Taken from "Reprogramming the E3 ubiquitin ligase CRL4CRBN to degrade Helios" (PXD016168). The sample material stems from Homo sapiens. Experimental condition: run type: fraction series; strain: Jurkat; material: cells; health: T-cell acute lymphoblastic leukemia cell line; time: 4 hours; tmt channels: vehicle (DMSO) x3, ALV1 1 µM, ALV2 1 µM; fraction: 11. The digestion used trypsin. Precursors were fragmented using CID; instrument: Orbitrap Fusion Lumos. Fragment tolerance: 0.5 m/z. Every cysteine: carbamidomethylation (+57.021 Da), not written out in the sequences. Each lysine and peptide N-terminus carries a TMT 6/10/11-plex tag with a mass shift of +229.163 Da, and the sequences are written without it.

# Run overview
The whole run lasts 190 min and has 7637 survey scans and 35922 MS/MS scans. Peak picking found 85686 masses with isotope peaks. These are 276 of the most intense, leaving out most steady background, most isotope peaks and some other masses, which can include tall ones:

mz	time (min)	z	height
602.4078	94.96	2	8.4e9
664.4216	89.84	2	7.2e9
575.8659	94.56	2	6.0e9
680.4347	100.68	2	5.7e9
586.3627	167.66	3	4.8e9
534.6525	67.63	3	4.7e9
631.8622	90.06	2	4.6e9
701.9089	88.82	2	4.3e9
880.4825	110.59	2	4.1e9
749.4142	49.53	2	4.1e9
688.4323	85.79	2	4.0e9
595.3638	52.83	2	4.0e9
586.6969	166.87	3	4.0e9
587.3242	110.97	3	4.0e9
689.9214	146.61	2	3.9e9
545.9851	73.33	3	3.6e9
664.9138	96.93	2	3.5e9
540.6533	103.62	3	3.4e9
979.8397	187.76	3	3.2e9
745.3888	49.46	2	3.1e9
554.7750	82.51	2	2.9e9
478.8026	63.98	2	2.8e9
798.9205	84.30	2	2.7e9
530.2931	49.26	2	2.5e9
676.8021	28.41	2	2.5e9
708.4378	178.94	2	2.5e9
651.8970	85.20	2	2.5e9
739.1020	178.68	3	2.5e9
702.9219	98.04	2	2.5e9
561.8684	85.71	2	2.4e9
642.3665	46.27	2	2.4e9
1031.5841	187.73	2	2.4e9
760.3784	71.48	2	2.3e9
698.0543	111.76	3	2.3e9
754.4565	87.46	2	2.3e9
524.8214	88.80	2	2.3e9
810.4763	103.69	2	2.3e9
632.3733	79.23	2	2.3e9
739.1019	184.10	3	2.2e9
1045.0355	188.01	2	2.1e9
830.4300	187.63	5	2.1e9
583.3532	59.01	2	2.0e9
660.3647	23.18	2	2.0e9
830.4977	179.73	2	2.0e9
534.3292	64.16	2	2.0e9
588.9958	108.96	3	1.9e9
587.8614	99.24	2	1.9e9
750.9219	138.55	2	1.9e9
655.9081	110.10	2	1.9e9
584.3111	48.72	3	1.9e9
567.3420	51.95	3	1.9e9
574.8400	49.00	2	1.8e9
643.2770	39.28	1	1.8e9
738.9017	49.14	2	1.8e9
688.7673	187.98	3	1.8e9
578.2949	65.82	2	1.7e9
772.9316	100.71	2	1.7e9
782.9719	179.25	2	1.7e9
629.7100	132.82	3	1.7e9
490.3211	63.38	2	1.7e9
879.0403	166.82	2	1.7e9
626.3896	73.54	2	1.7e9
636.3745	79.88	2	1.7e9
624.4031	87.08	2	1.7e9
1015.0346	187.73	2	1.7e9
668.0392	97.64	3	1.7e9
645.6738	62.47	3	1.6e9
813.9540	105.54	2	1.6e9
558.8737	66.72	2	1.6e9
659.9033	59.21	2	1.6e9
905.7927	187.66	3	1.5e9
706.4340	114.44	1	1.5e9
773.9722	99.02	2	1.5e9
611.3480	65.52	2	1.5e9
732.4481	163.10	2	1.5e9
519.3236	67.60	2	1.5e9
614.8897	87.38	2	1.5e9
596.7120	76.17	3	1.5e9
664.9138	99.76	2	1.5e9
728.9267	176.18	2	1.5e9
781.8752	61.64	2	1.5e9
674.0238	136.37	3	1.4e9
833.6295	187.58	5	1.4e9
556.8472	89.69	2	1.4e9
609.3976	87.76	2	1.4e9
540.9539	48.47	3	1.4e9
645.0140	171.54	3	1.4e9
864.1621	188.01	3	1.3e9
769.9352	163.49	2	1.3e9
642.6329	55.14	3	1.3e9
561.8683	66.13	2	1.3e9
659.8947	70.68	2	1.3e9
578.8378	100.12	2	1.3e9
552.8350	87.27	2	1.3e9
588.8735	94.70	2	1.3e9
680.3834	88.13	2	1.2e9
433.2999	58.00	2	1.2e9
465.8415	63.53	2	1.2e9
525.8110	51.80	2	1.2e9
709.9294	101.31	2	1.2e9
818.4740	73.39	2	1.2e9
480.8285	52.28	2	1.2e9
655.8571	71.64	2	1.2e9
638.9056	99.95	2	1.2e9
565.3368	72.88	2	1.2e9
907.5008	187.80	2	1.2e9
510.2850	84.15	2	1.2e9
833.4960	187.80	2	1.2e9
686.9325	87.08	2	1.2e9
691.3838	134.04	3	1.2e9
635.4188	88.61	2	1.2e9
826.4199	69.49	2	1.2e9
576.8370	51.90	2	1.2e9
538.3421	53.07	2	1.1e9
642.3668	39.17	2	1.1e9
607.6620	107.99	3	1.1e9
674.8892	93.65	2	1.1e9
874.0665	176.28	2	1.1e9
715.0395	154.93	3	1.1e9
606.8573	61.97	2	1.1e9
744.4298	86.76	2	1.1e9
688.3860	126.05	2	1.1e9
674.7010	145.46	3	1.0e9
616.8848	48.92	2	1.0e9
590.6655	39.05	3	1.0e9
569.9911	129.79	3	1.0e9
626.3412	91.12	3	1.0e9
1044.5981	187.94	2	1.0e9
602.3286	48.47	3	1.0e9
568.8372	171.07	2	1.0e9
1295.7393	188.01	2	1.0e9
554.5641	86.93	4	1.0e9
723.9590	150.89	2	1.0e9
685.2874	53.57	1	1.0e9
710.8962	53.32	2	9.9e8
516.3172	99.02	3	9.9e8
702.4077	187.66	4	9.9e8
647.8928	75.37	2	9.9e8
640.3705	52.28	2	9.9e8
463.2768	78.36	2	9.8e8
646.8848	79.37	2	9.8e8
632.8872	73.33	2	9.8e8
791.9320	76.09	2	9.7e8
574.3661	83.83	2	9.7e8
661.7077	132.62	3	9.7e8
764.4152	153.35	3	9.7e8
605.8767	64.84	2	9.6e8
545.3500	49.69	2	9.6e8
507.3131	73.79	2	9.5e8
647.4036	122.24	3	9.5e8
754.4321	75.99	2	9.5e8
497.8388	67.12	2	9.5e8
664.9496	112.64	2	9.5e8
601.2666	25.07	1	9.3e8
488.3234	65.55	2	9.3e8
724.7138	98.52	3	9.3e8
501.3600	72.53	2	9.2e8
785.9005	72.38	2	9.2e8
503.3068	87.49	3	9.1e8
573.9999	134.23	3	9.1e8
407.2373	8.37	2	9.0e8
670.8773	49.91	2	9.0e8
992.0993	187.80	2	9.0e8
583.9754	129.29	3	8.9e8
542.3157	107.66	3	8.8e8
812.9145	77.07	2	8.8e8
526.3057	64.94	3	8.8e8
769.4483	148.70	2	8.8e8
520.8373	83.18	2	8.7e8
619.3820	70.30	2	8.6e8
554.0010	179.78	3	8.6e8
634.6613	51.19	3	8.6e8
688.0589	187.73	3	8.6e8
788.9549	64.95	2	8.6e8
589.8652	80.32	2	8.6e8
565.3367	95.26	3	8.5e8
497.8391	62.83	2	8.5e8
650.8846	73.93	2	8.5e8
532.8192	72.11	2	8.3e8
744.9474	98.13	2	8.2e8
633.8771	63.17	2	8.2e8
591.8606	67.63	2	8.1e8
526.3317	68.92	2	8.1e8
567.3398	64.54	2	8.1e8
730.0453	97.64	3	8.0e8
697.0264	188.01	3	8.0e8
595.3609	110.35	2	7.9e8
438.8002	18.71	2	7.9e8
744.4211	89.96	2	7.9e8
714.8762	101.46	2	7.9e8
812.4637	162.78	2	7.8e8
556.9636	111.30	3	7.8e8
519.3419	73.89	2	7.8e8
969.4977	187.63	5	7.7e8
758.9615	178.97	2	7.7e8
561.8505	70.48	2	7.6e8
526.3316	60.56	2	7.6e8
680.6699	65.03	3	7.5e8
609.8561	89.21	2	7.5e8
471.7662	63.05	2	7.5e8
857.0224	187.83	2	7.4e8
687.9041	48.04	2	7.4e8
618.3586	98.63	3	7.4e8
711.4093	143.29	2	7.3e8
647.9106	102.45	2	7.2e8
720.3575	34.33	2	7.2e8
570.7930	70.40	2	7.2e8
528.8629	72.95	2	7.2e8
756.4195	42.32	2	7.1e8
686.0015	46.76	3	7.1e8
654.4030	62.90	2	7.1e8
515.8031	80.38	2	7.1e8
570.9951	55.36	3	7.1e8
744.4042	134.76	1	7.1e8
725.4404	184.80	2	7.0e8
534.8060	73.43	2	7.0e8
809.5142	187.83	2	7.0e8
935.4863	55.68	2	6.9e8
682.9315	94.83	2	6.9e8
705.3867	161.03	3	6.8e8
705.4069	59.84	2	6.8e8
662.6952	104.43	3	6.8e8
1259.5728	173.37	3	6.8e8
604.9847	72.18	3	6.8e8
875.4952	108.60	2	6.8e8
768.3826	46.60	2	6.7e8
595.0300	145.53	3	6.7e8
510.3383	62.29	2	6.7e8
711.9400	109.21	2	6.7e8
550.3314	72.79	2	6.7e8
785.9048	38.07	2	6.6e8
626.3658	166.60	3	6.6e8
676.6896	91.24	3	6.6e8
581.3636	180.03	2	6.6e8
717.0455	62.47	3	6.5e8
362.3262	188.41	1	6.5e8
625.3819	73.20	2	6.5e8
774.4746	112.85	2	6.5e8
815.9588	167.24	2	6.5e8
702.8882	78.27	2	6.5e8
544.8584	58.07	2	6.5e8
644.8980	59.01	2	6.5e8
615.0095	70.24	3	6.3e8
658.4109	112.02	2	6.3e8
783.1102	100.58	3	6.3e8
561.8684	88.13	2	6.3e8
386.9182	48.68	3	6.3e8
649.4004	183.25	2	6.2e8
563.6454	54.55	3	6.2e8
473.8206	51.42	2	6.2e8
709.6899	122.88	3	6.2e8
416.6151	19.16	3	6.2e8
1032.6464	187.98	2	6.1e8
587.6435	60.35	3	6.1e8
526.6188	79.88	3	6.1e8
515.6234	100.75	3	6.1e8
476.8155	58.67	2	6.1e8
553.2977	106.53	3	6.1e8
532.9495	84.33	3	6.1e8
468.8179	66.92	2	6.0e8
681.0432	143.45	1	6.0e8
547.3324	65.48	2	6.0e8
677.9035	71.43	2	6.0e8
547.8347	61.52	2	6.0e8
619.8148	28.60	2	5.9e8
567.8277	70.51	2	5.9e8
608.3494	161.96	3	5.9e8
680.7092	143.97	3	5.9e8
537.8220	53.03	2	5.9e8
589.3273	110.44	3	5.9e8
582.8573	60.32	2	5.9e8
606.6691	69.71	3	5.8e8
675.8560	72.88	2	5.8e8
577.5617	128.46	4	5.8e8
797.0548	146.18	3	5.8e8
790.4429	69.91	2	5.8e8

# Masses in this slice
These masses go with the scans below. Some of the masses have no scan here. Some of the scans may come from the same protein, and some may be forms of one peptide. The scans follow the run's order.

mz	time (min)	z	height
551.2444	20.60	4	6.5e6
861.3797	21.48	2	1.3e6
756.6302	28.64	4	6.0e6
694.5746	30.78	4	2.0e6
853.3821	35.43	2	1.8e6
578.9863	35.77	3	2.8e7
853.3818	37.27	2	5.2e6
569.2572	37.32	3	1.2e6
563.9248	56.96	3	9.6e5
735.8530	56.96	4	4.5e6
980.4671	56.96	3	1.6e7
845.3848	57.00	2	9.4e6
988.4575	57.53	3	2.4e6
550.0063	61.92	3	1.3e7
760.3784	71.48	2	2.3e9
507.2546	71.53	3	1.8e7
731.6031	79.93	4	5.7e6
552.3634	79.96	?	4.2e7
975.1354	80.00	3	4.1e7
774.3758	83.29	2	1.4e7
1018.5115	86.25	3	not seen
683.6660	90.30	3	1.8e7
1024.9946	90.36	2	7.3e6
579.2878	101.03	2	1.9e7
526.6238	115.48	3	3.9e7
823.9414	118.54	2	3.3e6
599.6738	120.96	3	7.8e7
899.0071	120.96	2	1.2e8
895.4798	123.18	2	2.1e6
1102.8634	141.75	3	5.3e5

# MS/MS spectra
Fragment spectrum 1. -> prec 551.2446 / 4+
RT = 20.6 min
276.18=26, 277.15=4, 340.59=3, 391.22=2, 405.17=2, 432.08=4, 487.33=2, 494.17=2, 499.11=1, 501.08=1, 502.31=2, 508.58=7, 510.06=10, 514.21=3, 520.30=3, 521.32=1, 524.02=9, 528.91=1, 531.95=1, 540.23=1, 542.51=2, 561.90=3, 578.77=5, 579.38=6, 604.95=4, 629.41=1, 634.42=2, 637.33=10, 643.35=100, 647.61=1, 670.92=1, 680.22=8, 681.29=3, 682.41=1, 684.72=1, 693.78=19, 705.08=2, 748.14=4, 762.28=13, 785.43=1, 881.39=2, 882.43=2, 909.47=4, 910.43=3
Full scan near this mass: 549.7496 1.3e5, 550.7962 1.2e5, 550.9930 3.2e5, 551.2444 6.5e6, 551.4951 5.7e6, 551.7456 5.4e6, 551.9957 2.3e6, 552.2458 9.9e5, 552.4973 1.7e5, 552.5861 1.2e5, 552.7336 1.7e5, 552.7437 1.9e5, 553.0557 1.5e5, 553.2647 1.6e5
Ion assignments: y2 = 276.18, b2 = 487.33, y4 = 520.30, y4 isotope = 521.32, b6++ = 524.02, y9++ = 578.77, b13-H2O+++ or b13-NH3+++ = 637.33, b13+++ = 643.35, y5 = 680.22, y5 isotope = 681.29, b9++ = 693.78, b10++ = 762.28, b5 = 909.47
Top candidate: EQFCDHPLEHCEDTR [firm]
Protein: Ankyrin repeat and SOCS box protein 1 (ASB1, Q9Y576)

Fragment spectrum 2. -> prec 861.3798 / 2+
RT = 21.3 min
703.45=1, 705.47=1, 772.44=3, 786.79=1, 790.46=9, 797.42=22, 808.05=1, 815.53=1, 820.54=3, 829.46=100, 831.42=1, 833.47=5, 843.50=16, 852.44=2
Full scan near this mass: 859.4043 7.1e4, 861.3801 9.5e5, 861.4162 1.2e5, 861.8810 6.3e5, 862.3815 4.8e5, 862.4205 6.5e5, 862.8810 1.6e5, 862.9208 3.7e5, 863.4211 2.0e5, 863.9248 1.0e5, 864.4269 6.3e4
Ion assignments: nothing assigned
Top candidate: AM[Oxidation]QEFGTM[Oxidation]CTER [tentative]
Protein: E3 ubiquitin-protein ligase listerin (LTN1, O94822), if the peptide is right

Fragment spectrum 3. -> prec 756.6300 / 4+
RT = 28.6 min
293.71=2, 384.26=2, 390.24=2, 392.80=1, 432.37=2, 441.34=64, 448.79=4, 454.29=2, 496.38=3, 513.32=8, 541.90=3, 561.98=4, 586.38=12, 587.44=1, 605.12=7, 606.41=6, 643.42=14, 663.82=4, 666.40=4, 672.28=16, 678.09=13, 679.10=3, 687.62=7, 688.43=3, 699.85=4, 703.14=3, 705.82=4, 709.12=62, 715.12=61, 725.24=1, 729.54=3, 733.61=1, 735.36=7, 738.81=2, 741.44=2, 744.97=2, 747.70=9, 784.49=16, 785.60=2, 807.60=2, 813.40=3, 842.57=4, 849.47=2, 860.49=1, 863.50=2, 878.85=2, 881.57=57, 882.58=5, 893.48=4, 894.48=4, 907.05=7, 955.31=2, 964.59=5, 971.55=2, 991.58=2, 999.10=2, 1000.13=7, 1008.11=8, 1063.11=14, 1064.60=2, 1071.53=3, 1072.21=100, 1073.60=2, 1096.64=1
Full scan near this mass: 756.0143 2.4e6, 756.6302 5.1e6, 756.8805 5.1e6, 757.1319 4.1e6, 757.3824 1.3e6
Ion assignments: y3 = 390.24, y8++ = 441.34, b7++ = 513.32, b8++ = 541.90, y5 = 586.38, y5 isotope = 587.44, b13+++ = 643.42, y6 = 687.62, y6 isotope = 688.43, b15+++ = 715.12, b16+++ or y18-NH3+++ = 747.70, y7 = 784.49, y7 isotope = 785.60, b11++ = 842.57, y8 = 881.57, y8 isotope = 882.58, b13++ = 964.59, y16++ = 1000.13, b14++ = 1008.11, b15-H2O++ = 1063.11, b15++ = 1072.21
Top candidate: SHLAEEEGEDKEDSQPPTPVSQR [firm]
Protein: Zinc finger protein ubi-d4 (DPF2, Q92785)

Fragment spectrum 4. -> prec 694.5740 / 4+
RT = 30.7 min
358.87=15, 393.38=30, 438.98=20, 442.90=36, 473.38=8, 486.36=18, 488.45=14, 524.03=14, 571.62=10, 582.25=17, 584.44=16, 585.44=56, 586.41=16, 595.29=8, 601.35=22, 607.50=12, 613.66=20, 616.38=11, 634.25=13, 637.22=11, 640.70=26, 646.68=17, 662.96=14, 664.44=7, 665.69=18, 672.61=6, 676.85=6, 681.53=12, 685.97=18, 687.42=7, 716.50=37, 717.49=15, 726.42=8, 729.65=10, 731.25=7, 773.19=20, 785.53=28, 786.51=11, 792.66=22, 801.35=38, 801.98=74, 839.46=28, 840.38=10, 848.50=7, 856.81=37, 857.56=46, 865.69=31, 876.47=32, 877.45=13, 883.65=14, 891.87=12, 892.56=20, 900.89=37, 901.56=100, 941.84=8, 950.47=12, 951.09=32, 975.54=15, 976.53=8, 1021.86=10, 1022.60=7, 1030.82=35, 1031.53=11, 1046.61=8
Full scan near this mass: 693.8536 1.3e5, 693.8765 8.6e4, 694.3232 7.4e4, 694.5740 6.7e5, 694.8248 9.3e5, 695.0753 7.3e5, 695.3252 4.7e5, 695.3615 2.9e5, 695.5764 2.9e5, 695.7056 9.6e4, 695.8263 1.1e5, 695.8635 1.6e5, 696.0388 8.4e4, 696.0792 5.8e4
Ion assignments: b3 = 486.36, y4 = 582.25, b4 = 585.44, b4 isotope = 586.41, y17+++ = 601.35, y5-NH3 = 664.44, y19+++ = 687.42, b5 = 716.50, b5 isotope = 717.49, y13++ = 729.65, y20+++ = 731.25, y14++ = 773.19, y15++ = 801.35, y7 = 839.46, y7 isotope = 840.38, a6 = 848.50, y16++ = 865.69, b6 = 876.47, b6 isotope = 877.45, y17++ = 900.89, y18++ = 950.47, b7 = 975.54, b7 isotope = 976.53, y19++ = 1030.82, b8 = 1046.61
Top candidate: AGQVMCVAQGSGHTHSVGTVCCSR [firm]
Protein: Transducin beta-like protein 3 (TBL3, Q12788)

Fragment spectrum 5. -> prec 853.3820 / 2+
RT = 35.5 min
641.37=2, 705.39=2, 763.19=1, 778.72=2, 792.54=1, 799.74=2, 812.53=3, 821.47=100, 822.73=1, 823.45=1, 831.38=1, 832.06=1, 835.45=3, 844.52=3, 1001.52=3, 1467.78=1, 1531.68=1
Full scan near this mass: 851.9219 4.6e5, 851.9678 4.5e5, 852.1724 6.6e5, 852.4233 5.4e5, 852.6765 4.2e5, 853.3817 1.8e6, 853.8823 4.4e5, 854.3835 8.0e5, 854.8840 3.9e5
Ion assignments: b4 = 705.39, b5-NH3 = 835.45, p-H2O++ = 844.52, y8 = 1001.52, b11 = 1531.68
Top candidate: AM[Oxidation]QEFGTMCTER [tentative]
Protein: E3 ubiquitin-protein ligase listerin (LTN1, O94822), if the peptide is right

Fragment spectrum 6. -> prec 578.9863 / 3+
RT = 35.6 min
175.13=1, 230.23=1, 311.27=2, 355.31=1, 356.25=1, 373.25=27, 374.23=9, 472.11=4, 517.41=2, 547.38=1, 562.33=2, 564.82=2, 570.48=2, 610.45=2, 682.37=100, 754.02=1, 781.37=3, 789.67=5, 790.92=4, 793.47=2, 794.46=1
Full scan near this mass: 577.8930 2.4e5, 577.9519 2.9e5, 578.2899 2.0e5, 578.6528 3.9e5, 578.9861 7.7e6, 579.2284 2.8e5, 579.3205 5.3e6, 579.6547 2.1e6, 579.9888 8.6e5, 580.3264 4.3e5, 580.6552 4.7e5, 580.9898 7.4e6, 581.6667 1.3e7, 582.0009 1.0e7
Ion assignments: y3 = 373.25, y3 isotope = 374.23, y6++ = 472.11, b8++ = 682.37, b10++ = 781.37, b5 = 793.47
Top candidate: SAEFEKPDPTR [good]
Protein: Zinc finger CCHC domain-containing protein 17 (ZCCHC17, Q9NP64)

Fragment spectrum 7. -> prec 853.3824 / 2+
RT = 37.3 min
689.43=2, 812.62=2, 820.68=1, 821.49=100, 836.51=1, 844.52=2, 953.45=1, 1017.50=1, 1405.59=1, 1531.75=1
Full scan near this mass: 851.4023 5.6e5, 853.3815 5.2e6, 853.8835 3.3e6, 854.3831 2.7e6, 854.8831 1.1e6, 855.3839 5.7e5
Ion assignments: b4 = 689.43, b5 = 836.51, y8 = 1017.50, y11 = 1405.59, b11 = 1531.75
Top candidate: AMQEFGTM[Oxidation]CTER [good]
Protein: E3 ubiquitin-protein ligase listerin (LTN1, O94822)

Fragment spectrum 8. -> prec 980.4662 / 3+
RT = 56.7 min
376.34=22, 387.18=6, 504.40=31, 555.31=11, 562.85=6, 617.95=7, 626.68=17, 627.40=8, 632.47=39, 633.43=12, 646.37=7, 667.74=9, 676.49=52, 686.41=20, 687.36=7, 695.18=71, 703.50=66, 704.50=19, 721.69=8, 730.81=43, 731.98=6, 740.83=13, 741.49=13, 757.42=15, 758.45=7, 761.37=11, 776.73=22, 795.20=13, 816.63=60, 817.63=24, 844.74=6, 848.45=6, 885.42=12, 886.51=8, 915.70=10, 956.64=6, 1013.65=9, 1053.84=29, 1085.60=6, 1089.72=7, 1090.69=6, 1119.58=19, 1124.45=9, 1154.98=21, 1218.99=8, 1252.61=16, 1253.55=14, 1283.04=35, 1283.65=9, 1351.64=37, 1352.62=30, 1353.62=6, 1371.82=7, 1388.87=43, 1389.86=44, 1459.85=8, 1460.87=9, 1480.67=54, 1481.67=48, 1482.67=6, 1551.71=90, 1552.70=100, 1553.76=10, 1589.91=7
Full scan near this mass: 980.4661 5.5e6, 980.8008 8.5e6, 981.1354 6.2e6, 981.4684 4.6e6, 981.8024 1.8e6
Ion assignments: y1 = 376.34, y2 = 504.40, b8++ = 562.85, y3 = 632.47, y3 isotope = 633.43, b4 = 646.37, b10++ = 676.49, y11++ = 695.18, y4 = 703.50, y4 isotope = 704.50, y12-H2O++ = 721.69, y12++ = 730.81, b11++ = 740.83, b5 = 761.37, b12++ = 776.73, y13++ = 795.20, y5 = 816.63, y5 isotope = 817.63, y14++ = 844.74, b6 = 848.45, y6 = 915.70, y8 = 1089.72, y8 isotope = 1090.69, b8 = 1124.45, b20++ = 1154.98, b21++ = 1218.99, b9 = 1252.61, b9 isotope = 1253.55, b22++ = 1283.04, b10 = 1351.64, b10 isotope = 1352.62, y11-NH3 = 1371.82, y11 = 1388.87, y11 isotope = 1389.86, y12 = 1459.85, y12 isotope = 1460.87, b11 = 1480.67, b11 isotope = 1481.67, b12 = 1551.71, b12 isotope = 1552.70
Top candidate: DDGEDSEM[Oxidation]QVEAPSDSSVIAQQK [firm]
Protein: Cleavage and polyadenylation specificity factor subunit 2 (CPSF2, Q9P2I0)

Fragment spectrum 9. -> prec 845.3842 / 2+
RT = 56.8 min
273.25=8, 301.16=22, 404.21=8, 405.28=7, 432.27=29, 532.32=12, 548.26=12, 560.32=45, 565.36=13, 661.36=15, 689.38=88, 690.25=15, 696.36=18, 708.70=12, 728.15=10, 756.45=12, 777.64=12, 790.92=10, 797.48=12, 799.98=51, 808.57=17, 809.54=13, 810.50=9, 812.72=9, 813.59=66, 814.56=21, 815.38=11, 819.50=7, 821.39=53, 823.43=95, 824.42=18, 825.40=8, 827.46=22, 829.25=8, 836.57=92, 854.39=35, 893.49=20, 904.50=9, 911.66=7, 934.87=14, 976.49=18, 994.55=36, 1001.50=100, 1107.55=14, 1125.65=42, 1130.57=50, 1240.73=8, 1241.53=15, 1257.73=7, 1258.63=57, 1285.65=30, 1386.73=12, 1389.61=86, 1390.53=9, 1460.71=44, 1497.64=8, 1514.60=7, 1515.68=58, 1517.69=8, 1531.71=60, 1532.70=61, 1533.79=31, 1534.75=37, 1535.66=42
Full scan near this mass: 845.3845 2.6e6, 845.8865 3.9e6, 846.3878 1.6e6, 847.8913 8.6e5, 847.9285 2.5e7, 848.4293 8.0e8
Relative to scan 7, this peptide measures about 16.00 Da lighter. Recurring here: scan 7's b4. Moved by the same mass: that scan's b11 to 1515.68, y8 to 1001.50, y11 to 1389.61.
Ion assignments: a1 = 273.25, b1 = 301.16, a2 = 404.21, y3 = 405.28, b2 = 432.27, a3 = 532.32, y4-NH3 = 548.26, b3 = 560.32, y4 = 565.36, a4 = 661.36, b4 = 689.38, b4 isotope = 690.25, y5 = 696.36, y6 = 797.48, a5 = 808.57, b5-NH3 = 819.50, p-H2O++ = 836.57, y7 = 854.39, b6 = 893.49, b7-H2O = 976.49, b7 = 994.55, y8 = 1001.50, b8-H2O = 1107.55, b8 = 1125.65, y9 = 1130.57, y10-H2O = 1240.73, y10-NH3 = 1241.53, a9 = 1257.73, y10 = 1258.63, b9 = 1285.65, b10 = 1386.73, y11 = 1389.61, y11 isotope = 1390.53, b11-H2O = 1497.64, b11 = 1515.68
Top candidate: AMQEFGTMCTER [firm]
Protein: E3 ubiquitin-protein ligase listerin (LTN1, O94822)

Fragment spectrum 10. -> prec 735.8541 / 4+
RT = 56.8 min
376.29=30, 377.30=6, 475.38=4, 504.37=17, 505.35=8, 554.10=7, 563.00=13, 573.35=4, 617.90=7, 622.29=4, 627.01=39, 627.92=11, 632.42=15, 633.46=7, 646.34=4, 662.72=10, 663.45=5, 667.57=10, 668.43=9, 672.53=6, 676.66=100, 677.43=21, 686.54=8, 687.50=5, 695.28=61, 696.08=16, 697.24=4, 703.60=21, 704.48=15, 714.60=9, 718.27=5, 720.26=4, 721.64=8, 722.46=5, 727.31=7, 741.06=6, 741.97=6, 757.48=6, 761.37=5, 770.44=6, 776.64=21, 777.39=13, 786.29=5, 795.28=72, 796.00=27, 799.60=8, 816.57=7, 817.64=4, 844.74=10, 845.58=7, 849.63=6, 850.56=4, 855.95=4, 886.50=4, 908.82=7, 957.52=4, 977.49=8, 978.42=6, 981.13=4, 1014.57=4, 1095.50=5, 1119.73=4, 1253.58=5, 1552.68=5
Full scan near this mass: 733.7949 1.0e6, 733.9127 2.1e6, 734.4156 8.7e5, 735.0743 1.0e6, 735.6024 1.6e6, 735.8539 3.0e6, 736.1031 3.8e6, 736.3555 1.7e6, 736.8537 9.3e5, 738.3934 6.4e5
Ion assignments: y1 = 376.29, y1 isotope = 377.30, y2 = 504.37, y2 isotope = 505.35, b8++ = 563.00, b9++ = 627.01, y3 = 632.42, y3 isotope = 633.46, b4 = 646.34, b10++ = 676.66, y11++ = 695.28, y4 = 703.60, y12-H2O++ = 721.64, b11++ = 741.06, b5 = 761.37, b12++ = 776.64, y13++ = 795.28, y5-NH3 = 799.60, y5 = 816.57, y5 isotope = 817.64, y14++ = 844.74, b7 = 977.49, b7 isotope = 978.42
Top candidate: DDGEDSEM[Oxidation]QVEAPSDSSVIAQQK selected as M+1 [good]; DDGEDSEM[Oxidation]Q[Deamidated]VEAPSDSSVIAQQK [speculative]
Protein: Cleavage and polyadenylation specificity factor subunit 2 (CPSF2, Q9P2I0)

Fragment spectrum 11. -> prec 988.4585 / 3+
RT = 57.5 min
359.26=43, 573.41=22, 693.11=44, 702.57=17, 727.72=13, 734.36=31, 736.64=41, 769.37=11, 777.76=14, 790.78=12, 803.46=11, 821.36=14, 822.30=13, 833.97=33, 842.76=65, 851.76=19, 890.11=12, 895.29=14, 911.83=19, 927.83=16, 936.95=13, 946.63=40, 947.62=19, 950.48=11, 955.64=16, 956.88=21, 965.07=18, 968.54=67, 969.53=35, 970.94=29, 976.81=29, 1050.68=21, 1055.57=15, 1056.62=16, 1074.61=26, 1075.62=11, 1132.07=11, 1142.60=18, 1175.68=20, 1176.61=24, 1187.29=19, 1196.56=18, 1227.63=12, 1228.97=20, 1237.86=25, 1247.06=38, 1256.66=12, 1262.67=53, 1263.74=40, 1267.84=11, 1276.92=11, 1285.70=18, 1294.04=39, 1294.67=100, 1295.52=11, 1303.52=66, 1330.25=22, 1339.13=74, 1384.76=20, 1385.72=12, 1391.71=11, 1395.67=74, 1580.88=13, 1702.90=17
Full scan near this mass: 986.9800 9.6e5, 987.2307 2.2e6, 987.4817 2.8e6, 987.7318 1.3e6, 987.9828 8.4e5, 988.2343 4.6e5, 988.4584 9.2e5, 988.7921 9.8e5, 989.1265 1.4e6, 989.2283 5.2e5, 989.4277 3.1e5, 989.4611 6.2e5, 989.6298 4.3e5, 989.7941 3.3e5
Ion assignments: y3 = 359.26, y5 = 573.41, y6 = 702.57, b5 = 734.36, b12++ = 736.64, y14++ = 790.78, b6-H2O = 803.46, b6 = 821.36, b14++ = 851.76, b15++ = 895.29, y16++ = 911.83, y8 = 946.63, y8 isotope = 947.62, b7-H2O = 950.48, b7 = 968.54, b7 isotope = 969.53, b8 = 1055.57, y9-H2O = 1056.62, y9 = 1074.61, y9 isotope = 1075.62, b9 = 1142.60, y10 = 1175.68, b10 = 1256.66, y11 = 1262.67, y11 isotope = 1263.74, b22-H2O++ = 1294.04, b22++ = 1303.52, b11 = 1384.76, b11 isotope = 1385.72, y12 = 1391.71
Top candidate: SSSNESFSSNQSTESTQDEETLALR [firm]
Protein: Uncharacterized protein KIAA0513 (KIAA0513, O60268)

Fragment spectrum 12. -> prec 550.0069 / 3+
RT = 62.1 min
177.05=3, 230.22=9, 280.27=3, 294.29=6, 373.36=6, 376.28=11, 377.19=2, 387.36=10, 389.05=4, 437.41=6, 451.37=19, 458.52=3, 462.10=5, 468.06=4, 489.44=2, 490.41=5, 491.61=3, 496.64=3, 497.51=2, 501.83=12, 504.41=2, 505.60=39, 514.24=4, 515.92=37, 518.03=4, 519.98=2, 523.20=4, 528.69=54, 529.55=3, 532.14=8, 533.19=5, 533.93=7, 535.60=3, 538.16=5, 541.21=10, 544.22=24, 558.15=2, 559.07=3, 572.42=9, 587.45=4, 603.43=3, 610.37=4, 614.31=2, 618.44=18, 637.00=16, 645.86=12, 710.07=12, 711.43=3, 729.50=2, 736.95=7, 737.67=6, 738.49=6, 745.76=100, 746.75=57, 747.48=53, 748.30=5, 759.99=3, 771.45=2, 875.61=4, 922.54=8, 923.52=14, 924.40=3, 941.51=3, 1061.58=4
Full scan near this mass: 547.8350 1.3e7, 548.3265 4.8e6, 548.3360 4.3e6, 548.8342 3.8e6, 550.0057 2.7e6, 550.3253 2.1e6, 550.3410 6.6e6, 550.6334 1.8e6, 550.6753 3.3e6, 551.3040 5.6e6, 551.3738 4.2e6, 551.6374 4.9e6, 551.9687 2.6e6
Ion assignments: y1 = 376.28, y1 isotope = 377.19, b2++ = 387.36, b3++ = 451.37, y2 = 505.60, b4++ = 515.92, p-H2O+++ = 544.22, b5++ = 572.42, b1 = 587.45, y3 = 618.44, b6++ = 637.00, a2 = 745.76, y4 = 747.48, y4 isotope = 748.30, y5 = 875.61, y6 = 1061.58
Top candidate: KWQELEK [firm]
Protein: TRIO and F-actin-binding protein (TRIOBP, Q9H2D6)

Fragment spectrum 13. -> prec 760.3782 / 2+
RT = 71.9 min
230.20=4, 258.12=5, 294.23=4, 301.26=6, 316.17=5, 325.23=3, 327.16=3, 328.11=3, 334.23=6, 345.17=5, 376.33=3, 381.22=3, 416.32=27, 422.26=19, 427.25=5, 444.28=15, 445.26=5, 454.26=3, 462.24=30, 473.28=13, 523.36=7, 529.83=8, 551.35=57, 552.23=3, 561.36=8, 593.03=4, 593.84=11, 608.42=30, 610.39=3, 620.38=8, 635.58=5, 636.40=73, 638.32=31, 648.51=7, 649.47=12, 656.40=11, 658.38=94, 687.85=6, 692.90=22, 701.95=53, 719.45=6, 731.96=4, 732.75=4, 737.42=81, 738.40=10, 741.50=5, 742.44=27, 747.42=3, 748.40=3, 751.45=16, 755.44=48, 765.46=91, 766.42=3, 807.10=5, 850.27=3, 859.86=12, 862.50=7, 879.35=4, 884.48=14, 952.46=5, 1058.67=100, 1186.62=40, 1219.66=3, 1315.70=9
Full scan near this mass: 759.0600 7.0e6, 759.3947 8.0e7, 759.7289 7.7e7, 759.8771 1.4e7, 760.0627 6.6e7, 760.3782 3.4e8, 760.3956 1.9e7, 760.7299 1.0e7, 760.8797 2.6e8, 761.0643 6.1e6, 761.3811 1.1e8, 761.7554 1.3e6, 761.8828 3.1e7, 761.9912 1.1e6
Ion assignments: b1 = 301.26, y3-H2O = 316.17, y3 = 334.23, b2 = 416.32, y4-H2O = 444.28, y4 = 462.24, b3 = 473.28, y5 = 561.36, a4 = 608.42, b4 = 636.40, y6 = 658.38, a5 = 737.42, b5-H2O = 747.42, b5-NH3 = 748.40, p-H2O++ = 751.45, y7 = 755.44, b5 = 765.46, b5 isotope = 766.42, b6 = 862.50, y8 = 884.48, b8 = 1058.67, b9 = 1186.62, y11 = 1219.66, b10 = 1315.70
Top candidate: ADGYEPPVQESV [firm]
Protein: Small ribosomal subunit protein eS1 (RPS3A, P61247)

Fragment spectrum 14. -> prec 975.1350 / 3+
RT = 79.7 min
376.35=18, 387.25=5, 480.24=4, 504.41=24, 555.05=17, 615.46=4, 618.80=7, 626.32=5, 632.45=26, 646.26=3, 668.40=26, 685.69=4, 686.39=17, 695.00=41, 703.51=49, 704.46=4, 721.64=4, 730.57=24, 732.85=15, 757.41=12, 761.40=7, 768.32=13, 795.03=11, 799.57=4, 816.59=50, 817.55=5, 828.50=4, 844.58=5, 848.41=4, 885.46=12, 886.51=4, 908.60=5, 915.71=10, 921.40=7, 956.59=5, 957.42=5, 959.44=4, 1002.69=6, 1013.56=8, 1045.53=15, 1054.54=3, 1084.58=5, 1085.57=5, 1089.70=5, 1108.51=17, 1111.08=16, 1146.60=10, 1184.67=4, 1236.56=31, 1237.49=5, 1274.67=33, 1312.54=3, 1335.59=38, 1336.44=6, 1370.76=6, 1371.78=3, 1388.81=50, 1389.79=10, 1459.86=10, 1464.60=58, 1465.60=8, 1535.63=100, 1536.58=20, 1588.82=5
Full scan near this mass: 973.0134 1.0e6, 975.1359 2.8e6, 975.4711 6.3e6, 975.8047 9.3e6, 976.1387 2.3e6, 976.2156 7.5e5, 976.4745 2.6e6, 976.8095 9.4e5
Relative to scan 8, this peptide measures about 15.99 Da lighter. Recurring here: that scan's y6, y8, y11, y11++, y12, y12++, y13++ and y14++. Shifted by that mass, divided by the ion's charge: scan 8's b8 to 1108.51, b8++ to 555.05, b9 to 1236.56, b10 to 1335.59, b10++ to 668.40.
Ion assignments: y1 = 376.35, y2 = 504.41, b8++ = 555.05, y3-NH3 = 615.46, y3 = 632.45, b4 = 646.26, b10++ = 668.40, y11++ = 695.00, y4 = 703.51, y4 isotope = 704.46, y12-H2O++ = 721.64, y12++ = 730.57, b11++ = 732.85, b5 = 761.40, b12++ = 768.32, y13++ = 795.03, y5-NH3 = 799.57, y5 = 816.59, y5 isotope = 817.55, y14++ = 844.58, b6 = 848.41, y15++ = 908.60, y6 = 915.71, b7-H2O = 959.44, y7 = 1002.69, b18-H2O++ = 1045.53, b18++ = 1054.54, y8 = 1089.70, b8 = 1108.51, b19++ = 1111.08, b20++ = 1146.60, b9 = 1236.56, b9 isotope = 1237.49, b22++ = 1274.67, b10 = 1335.59, b10 isotope = 1336.44, y11 = 1388.81, y11 isotope = 1389.79, y12 = 1459.86, b11 = 1464.60, b11 isotope = 1465.60, b12 = 1535.63, b12 isotope = 1536.58, y13 = 1588.82
Top candidate: DDGEDSEMQVEAPSDSSVIAQQK [firm]
Protein: Cleavage and polyadenylation specificity factor subunit 2 (CPSF2, Q9P2I0)

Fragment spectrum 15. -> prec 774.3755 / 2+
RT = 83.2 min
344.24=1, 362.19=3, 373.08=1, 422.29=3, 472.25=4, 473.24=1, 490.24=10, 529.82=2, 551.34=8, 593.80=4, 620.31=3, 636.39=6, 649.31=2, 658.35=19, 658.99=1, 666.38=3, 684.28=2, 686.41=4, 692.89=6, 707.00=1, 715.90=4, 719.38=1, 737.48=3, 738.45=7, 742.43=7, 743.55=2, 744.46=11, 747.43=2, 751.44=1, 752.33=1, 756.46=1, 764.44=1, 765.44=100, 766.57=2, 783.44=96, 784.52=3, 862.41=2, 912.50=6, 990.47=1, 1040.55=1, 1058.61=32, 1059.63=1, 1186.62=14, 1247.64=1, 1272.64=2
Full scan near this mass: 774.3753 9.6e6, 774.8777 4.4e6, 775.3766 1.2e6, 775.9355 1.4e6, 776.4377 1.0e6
Against scan 13, this peptide measures about 27.99 Da heavier. Recurring here: scan 13's b4, b6, b8 and b9. Shifted by that mass: scan 13's y3 to 362.19, y4 to 490.24, y6 to 686.41, y7 to 783.44, y8 to 912.50.
Ion assignments: y3 = 362.19, y4-H2O = 472.25, y4 = 490.24, b4 = 636.39, y6 = 686.41, a5 = 737.48, y7 = 783.44, y7 isotope = 784.52, b6 = 862.41, y8 = 912.50, b8 = 1058.61, b8 isotope = 1059.63, b9 = 1186.62
Top candidate: ADGYEPPVQES[Formyl]V [good]
Protein: Small ribosomal subunit protein eS1 (RPS3A, P61247)

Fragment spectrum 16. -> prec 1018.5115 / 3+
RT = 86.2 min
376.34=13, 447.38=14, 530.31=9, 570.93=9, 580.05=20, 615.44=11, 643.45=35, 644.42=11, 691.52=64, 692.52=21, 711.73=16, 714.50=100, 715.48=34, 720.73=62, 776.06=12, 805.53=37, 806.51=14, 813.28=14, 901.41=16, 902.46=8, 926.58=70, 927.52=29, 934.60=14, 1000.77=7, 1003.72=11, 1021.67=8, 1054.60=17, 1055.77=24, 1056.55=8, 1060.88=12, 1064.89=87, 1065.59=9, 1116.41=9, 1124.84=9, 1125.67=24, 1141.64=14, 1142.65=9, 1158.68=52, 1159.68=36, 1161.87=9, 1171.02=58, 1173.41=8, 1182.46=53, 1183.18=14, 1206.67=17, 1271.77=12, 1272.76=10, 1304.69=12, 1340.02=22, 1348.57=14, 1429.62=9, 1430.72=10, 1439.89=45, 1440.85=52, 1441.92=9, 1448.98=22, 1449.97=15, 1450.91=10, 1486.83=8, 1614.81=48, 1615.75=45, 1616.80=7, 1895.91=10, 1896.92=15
Ion assignments: y1 = 376.34, y2 = 447.38, b3 = 530.31, y8++ = 580.05, a4 = 615.44, b4 = 643.45, b4 isotope = 644.42, y4 = 691.52, y4 isotope = 692.52, b5 = 714.50, y11++ = 720.73, y5 = 805.53, y5 isotope = 806.51, y13++ = 813.28, b7 = 926.58, b7 isotope = 927.52, y6 = 934.60, y16++ = 1000.77, y7-H2O = 1003.72, y7 = 1021.67, b9 = 1054.60, y18-H2O++ = 1055.77, b19++ = 1060.88, y18++ = 1064.89, b10 = 1141.64, b10 isotope = 1142.65, y8 = 1158.68, y8 isotope = 1159.68, y20-H2O++ = 1161.87, y20++ = 1171.02, b21++ = 1182.46, y9 = 1271.77, y9 isotope = 1272.76, b24++ or y24-NH3++ = 1340.02, y24++ = 1348.57, b12 = 1429.62, b12 isotope = 1430.72, y11 = 1439.89, b13 = 1486.83, b14 = 1614.81, b14 isotope = 1615.75, b17 = 1895.91
Top candidate: ENGLAPDGASCQGQPALHSENPFAK [firm]
Protein: Isoform 2 of Ubiquitin carboxyl-terminal hydrolase 42 (USP42, Q9H9J4-2) (or a close relative)

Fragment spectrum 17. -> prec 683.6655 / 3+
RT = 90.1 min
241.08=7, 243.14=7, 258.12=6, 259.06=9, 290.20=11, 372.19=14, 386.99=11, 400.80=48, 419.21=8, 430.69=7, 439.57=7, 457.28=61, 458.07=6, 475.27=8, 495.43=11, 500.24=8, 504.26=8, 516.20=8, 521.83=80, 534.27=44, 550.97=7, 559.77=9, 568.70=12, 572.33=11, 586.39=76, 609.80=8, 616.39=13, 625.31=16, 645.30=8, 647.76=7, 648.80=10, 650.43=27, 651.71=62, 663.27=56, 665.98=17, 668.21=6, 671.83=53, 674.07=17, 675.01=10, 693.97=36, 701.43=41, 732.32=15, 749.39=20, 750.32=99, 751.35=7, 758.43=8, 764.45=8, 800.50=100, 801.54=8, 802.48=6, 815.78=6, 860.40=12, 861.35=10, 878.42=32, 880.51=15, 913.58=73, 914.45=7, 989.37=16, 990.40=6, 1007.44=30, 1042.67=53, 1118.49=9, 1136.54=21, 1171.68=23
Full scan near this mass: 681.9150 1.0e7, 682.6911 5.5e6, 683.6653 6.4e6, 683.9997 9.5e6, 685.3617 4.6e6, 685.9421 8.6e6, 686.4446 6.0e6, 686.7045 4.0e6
Ion assignments: y2 = 290.20, b5++ = 400.80, y3 = 419.21, y7-H2O++ = 430.69, y7++ = 439.57, b6++ = 457.28, y8-H2O++ = 495.43, y8++ = 504.26, y4-H2O = 516.20, b7++ = 521.83, y4 = 534.27, y9-H2O++ = 559.77, y9++ = 568.70, b3 = 572.33, b8++ = 586.39, y10-H2O++ = 616.39, y10++ = 625.31, y5-H2O = 645.30, b9++ = 650.43, y5 = 663.27, y11-H2O++ = 665.98, b10++ = 693.97, b4 = 701.43, y6-H2O = 732.32, b11-H2O++ = 749.39, y6 = 750.32, y6 isotope = 751.35, b11++ = 758.43, b5 = 800.50, b5 isotope = 801.54, y7 = 878.42, b13++ = 880.51, b6 = 913.58, b6 isotope = 914.45, y8-H2O = 989.37, y8 = 1007.44, b7 = 1042.67, y9-H2O = 1118.49, y9 = 1136.54, b8 = 1171.68
Top candidate: TIQEVLEEQSEDEDR [firm]
Protein: DNA ligase 1 (LIG1, P18858)

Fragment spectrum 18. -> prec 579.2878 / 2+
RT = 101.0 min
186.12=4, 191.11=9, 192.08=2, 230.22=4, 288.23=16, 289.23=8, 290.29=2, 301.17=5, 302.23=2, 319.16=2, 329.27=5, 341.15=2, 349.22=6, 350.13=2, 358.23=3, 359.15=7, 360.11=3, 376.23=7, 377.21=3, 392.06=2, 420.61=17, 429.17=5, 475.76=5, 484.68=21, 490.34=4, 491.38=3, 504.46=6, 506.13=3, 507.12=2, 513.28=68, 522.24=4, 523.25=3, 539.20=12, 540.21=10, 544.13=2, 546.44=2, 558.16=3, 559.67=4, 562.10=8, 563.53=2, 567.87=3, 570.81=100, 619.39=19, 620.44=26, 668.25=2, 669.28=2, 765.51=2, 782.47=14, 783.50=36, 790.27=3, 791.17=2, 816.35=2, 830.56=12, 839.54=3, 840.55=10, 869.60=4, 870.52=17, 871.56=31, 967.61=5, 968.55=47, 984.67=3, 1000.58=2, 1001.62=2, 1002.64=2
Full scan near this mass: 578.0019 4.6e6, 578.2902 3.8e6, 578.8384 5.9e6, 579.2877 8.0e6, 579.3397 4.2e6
Ion assignments: y2 = 191.11, y3-H2O = 301.17, y3 = 319.16, y4-H2O = 358.23, y4-NH3 = 359.15, y4 = 376.23, b2 = 490.34, y5-NH3 = 522.24, y5 = 539.20, b3 = 619.39, b4 = 782.47, b5 = 839.54, b6 = 967.61
Top candidate: LFEYGQGD [firm]
Protein: Isoform 2 of Ubiquitin carboxyl-terminal hydrolase 42 (USP42, Q9H9J4-2)

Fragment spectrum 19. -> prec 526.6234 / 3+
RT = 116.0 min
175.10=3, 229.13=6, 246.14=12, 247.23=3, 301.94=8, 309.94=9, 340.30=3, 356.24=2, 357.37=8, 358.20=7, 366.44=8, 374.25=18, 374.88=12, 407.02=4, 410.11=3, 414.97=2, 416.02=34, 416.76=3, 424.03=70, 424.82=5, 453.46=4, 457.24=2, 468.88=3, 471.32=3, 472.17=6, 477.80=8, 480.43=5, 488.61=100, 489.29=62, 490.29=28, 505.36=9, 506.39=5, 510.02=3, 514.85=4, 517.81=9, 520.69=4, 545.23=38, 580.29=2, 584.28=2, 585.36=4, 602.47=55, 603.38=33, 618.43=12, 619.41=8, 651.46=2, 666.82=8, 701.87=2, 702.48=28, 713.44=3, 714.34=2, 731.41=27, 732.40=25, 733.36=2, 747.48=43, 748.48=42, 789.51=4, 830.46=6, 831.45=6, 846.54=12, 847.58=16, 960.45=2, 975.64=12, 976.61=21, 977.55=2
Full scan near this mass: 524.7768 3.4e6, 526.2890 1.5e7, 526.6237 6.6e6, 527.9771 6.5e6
Ion assignments: y1 = 175.10, y2-NH3 = 229.13, y2 = 246.14, y5++ = 301.94, b3++ = 309.94, y3-H2O = 356.24, y6-H2O++ or y3-NH3 = 357.37, y6++ = 366.44, y3 = 374.25, y7++ = 416.02, b5++ = 424.03, y8++ = 480.43, b6++ = 488.61, y4 = 489.29, b2 = 505.36, b7++ = 545.23, y5-NH3 = 585.36, b8++ or y5 = 602.47, b3 = 618.43, b9++ = 666.82, b10++ = 701.87, y6-H2O = 713.44, y6 = 731.41, b4 = 747.48, y7 = 830.46, b5 = 846.54, b6 = 975.64
Top candidate: QFLEVELDQAR selected as M+1 [good]; MELERSIDISR [speculative]
Protein: Nuclear mitotic apparatus protein 1 (NUMA1, Q14980)

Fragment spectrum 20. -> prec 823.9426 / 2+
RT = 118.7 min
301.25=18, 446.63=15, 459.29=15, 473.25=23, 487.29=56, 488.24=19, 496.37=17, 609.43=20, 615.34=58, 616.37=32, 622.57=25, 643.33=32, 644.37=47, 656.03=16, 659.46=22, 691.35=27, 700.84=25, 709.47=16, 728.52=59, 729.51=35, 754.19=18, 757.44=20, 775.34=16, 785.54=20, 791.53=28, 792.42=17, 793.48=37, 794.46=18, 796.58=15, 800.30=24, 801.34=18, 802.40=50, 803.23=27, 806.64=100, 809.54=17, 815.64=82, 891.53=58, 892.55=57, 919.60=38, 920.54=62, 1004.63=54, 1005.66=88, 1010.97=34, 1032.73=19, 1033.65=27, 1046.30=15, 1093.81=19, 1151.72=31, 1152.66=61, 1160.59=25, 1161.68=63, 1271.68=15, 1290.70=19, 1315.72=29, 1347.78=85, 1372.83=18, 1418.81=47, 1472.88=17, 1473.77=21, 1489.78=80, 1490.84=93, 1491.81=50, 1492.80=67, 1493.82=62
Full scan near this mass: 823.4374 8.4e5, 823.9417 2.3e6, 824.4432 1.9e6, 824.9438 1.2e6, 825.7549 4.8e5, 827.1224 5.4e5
Ion assignments: b1 = 301.25, a3 = 459.29, b3 = 487.29, b3 isotope = 488.24, y4 = 496.37, b4 = 615.34, y5 = 643.33, b5 = 728.52, b5 isotope = 729.51, b6 = 891.53, y7 = 919.60, b7 = 1004.63, y8 = 1032.73, b8 = 1151.72, y9 = 1160.59, y10-H2O = 1271.68, b11 = 1472.88
Top candidate: AGEQIYIFYGTR [firm]
Protein: Actin-histidine N-methyltransferase (SETD3, Q86TU7)

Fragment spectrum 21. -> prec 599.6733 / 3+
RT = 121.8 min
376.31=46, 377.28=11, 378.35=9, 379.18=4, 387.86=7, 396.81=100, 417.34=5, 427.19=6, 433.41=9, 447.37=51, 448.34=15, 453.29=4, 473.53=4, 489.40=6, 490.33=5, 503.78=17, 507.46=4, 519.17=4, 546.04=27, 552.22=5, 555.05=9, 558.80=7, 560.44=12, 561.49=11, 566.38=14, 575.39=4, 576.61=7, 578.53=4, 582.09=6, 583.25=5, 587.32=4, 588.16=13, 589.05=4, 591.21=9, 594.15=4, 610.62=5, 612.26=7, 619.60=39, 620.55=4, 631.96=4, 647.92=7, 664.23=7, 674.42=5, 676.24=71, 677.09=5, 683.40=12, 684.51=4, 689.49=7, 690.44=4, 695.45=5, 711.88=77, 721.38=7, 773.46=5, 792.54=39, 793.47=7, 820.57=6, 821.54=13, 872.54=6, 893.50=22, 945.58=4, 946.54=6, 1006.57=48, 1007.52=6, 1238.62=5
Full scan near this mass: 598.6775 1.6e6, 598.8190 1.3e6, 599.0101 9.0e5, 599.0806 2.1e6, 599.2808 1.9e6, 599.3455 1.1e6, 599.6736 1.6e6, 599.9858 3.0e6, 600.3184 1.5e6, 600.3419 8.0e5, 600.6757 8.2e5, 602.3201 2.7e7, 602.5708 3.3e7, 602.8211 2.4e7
Ion assignments: y1 = 376.31, y1 isotope = 377.28, y2 = 447.37, y2 isotope = 448.34, y7-H2O++ = 503.78, b8-H2O++ = 546.04, b8++ = 555.05, y3 = 560.44, b9++ = 619.60, b10++ = 676.24, y4 = 689.49, y4 isotope = 690.44, b5 = 773.46, b7 = 945.58, y9 = 1238.62
Top candidate: TLDVDATYEIAK [firm]
Protein: DNA ligase 1 (LIG1, P18858)

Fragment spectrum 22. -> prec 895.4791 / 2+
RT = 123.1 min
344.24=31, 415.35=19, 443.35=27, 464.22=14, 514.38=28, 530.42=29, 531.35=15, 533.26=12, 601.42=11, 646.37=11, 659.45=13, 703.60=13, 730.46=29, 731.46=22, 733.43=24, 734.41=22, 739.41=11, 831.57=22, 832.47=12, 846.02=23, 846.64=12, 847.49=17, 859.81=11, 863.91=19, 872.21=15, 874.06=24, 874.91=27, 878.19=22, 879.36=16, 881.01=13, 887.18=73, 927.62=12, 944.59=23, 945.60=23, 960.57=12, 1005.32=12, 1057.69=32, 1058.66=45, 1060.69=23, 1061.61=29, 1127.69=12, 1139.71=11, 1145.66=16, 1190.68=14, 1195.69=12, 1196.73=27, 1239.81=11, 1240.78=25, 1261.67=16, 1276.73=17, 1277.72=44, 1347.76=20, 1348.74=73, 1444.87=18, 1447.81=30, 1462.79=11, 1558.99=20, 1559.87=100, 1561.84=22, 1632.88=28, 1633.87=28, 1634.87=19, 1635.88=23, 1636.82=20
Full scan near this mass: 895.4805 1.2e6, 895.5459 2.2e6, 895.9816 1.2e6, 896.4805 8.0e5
Ion assignments: b1 = 344.24, a2 = 415.35, b2 = 443.35, b3 = 514.38, y5 = 533.26, b4 = 601.42, y6 = 646.37, b5 = 730.46, y7 = 733.43, b6 = 831.57, b6 isotope = 832.47, y8 = 846.64, b7-NH3 = 927.62, b7 = 944.59, b8 = 1057.69, y10 = 1060.69, b9-NH3 = 1127.69, b10-H2O = 1239.81, b10-NH3 = 1240.78, y12 = 1276.73, y13 = 1347.76, b13 = 1558.99
Top candidate: NVASETLLSLGEDGR [firm]
Protein: Rho family-interacting cell polarization regulator 2 (RIPOR2, Q9Y4F9)

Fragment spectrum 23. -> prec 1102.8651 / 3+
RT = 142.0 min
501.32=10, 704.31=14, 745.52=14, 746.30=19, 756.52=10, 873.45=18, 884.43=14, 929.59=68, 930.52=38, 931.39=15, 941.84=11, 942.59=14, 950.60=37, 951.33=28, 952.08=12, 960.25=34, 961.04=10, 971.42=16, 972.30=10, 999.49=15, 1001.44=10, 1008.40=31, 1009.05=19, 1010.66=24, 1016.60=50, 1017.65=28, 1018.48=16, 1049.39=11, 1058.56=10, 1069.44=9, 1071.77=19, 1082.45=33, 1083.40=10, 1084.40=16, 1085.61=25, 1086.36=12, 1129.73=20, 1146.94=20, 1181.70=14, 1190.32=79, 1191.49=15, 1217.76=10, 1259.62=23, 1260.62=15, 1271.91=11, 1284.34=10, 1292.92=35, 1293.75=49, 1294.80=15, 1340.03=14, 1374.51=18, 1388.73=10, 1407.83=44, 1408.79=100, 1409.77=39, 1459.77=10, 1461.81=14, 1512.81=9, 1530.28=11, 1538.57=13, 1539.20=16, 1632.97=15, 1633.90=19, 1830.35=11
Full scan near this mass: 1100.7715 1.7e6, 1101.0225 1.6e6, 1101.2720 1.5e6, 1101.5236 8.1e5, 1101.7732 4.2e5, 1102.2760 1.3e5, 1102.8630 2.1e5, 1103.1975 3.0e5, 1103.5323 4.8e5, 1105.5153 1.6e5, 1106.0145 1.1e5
Ion assignments: b3 = 501.32, b5 = 745.52, y9 = 929.59, y9 isotope = 930.52, y18++ = 950.60, b15++ = 960.25, y19++ = 1008.40, y10 = 1016.60, y10 isotope = 1017.65, b17++ = 1082.45, b8 = 1129.73, y22++ = 1217.76, y12 = 1259.62, y12 isotope = 1260.62, b9 = 1292.92, y13 = 1388.73, b10 = 1407.83, y14 = 1459.77, b26++ = 1538.57, b12 = 1632.97, b12 isotope = 1633.90
Top candidate: VATMLQQQYDPQSQAEDQSPDSGDLLGR [good]
Protein: KICSTOR complex protein SZT2 (SZT2, Q5T011)

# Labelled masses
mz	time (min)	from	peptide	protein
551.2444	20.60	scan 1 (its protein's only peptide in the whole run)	EQFCDHPLEHCEDTR	ASB1 (rests on one peptide)
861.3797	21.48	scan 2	AM[Oxidation]QEFGTM[Oxidation]CTER (uncertain)	LTN1, if the peptide is right
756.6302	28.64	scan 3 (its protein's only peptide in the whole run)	SHLAEEEGEDKEDSQPPTPVSQR	DPF2 (rests on one peptide)
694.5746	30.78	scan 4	AGQVMCVAQGSGHTHSVGTVCCSR	TBL3
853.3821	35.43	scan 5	AM[Oxidation]QEFGTMCTER (uncertain)	LTN1, if the peptide is right
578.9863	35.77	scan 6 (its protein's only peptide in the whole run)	SAEFEKPDPTR	ZCCHC17 (rests on one peptide)
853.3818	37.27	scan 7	AMQEFGTM[Oxidation]CTER	LTN1
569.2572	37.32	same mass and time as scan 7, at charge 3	AMQEFGTM[Oxidation]CTER	LTN1
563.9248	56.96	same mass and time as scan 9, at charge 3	AMQEFGTMCTER	LTN1
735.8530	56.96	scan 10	DDGEDSEM[Oxidation]QVEAPSDSSVIAQQK selected as M+1	CPSF2
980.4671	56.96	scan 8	DDGEDSEM[Oxidation]QVEAPSDSSVIAQQK	CPSF2
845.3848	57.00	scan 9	AMQEFGTMCTER	LTN1
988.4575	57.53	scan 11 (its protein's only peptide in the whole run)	SSSNESFSSNQSTESTQDEETLALR	KIAA0513 (rests on one peptide)
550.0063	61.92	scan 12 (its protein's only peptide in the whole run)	KWQELEK	TRIOBP (rests on one peptide)
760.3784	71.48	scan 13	ADGYEPPVQESV	RPS3A
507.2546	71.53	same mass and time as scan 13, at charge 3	ADGYEPPVQESV	RPS3A
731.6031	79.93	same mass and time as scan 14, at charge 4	DDGEDSEMQVEAPSDSSVIAQQK	CPSF2
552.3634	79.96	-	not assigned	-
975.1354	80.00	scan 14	DDGEDSEMQVEAPSDSSVIAQQK	CPSF2
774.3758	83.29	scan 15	ADGYEPPVQES[Formyl]V	RPS3A
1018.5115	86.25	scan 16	ENGLAPDGASCQGQPALHSENPFAK	USP42 (or a close relative)
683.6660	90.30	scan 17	TIQEVLEEQSEDEDR	LIG1
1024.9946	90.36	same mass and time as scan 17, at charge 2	TIQEVLEEQSEDEDR	LIG1
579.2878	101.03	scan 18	LFEYGQGD	USP42
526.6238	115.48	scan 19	QFLEVELDQAR selected as M+1	NUMA1
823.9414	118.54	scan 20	AGEQIYIFYGTR	SETD3
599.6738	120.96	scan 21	TLDVDATYEIAK	LIG1
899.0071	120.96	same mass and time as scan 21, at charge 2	TLDVDATYEIAK	LIG1
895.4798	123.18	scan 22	NVASETLLSLGEDGR	RIPOR2
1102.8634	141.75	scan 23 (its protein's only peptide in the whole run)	VATMLQQQYDPQSQAEDQSPDSGDLLGR	SZT2 (rests on one peptide)

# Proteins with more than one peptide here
- Scans 16 and 18: 2 peptides of Isoform 2 of Ubiquitin carboxyl-terminal hydrolase 42 (USP42, Q9H9J4-2). These scans cover residues 671-695 and 1309-1316 of its 1316 residues. 1 of the peptides could also come from a close relative.
- Scans 17 and 21: 2 peptides of DNA ligase 1 (LIG1, P18858). These scans cover residues 132-146 and 726-737 of its 919 residues.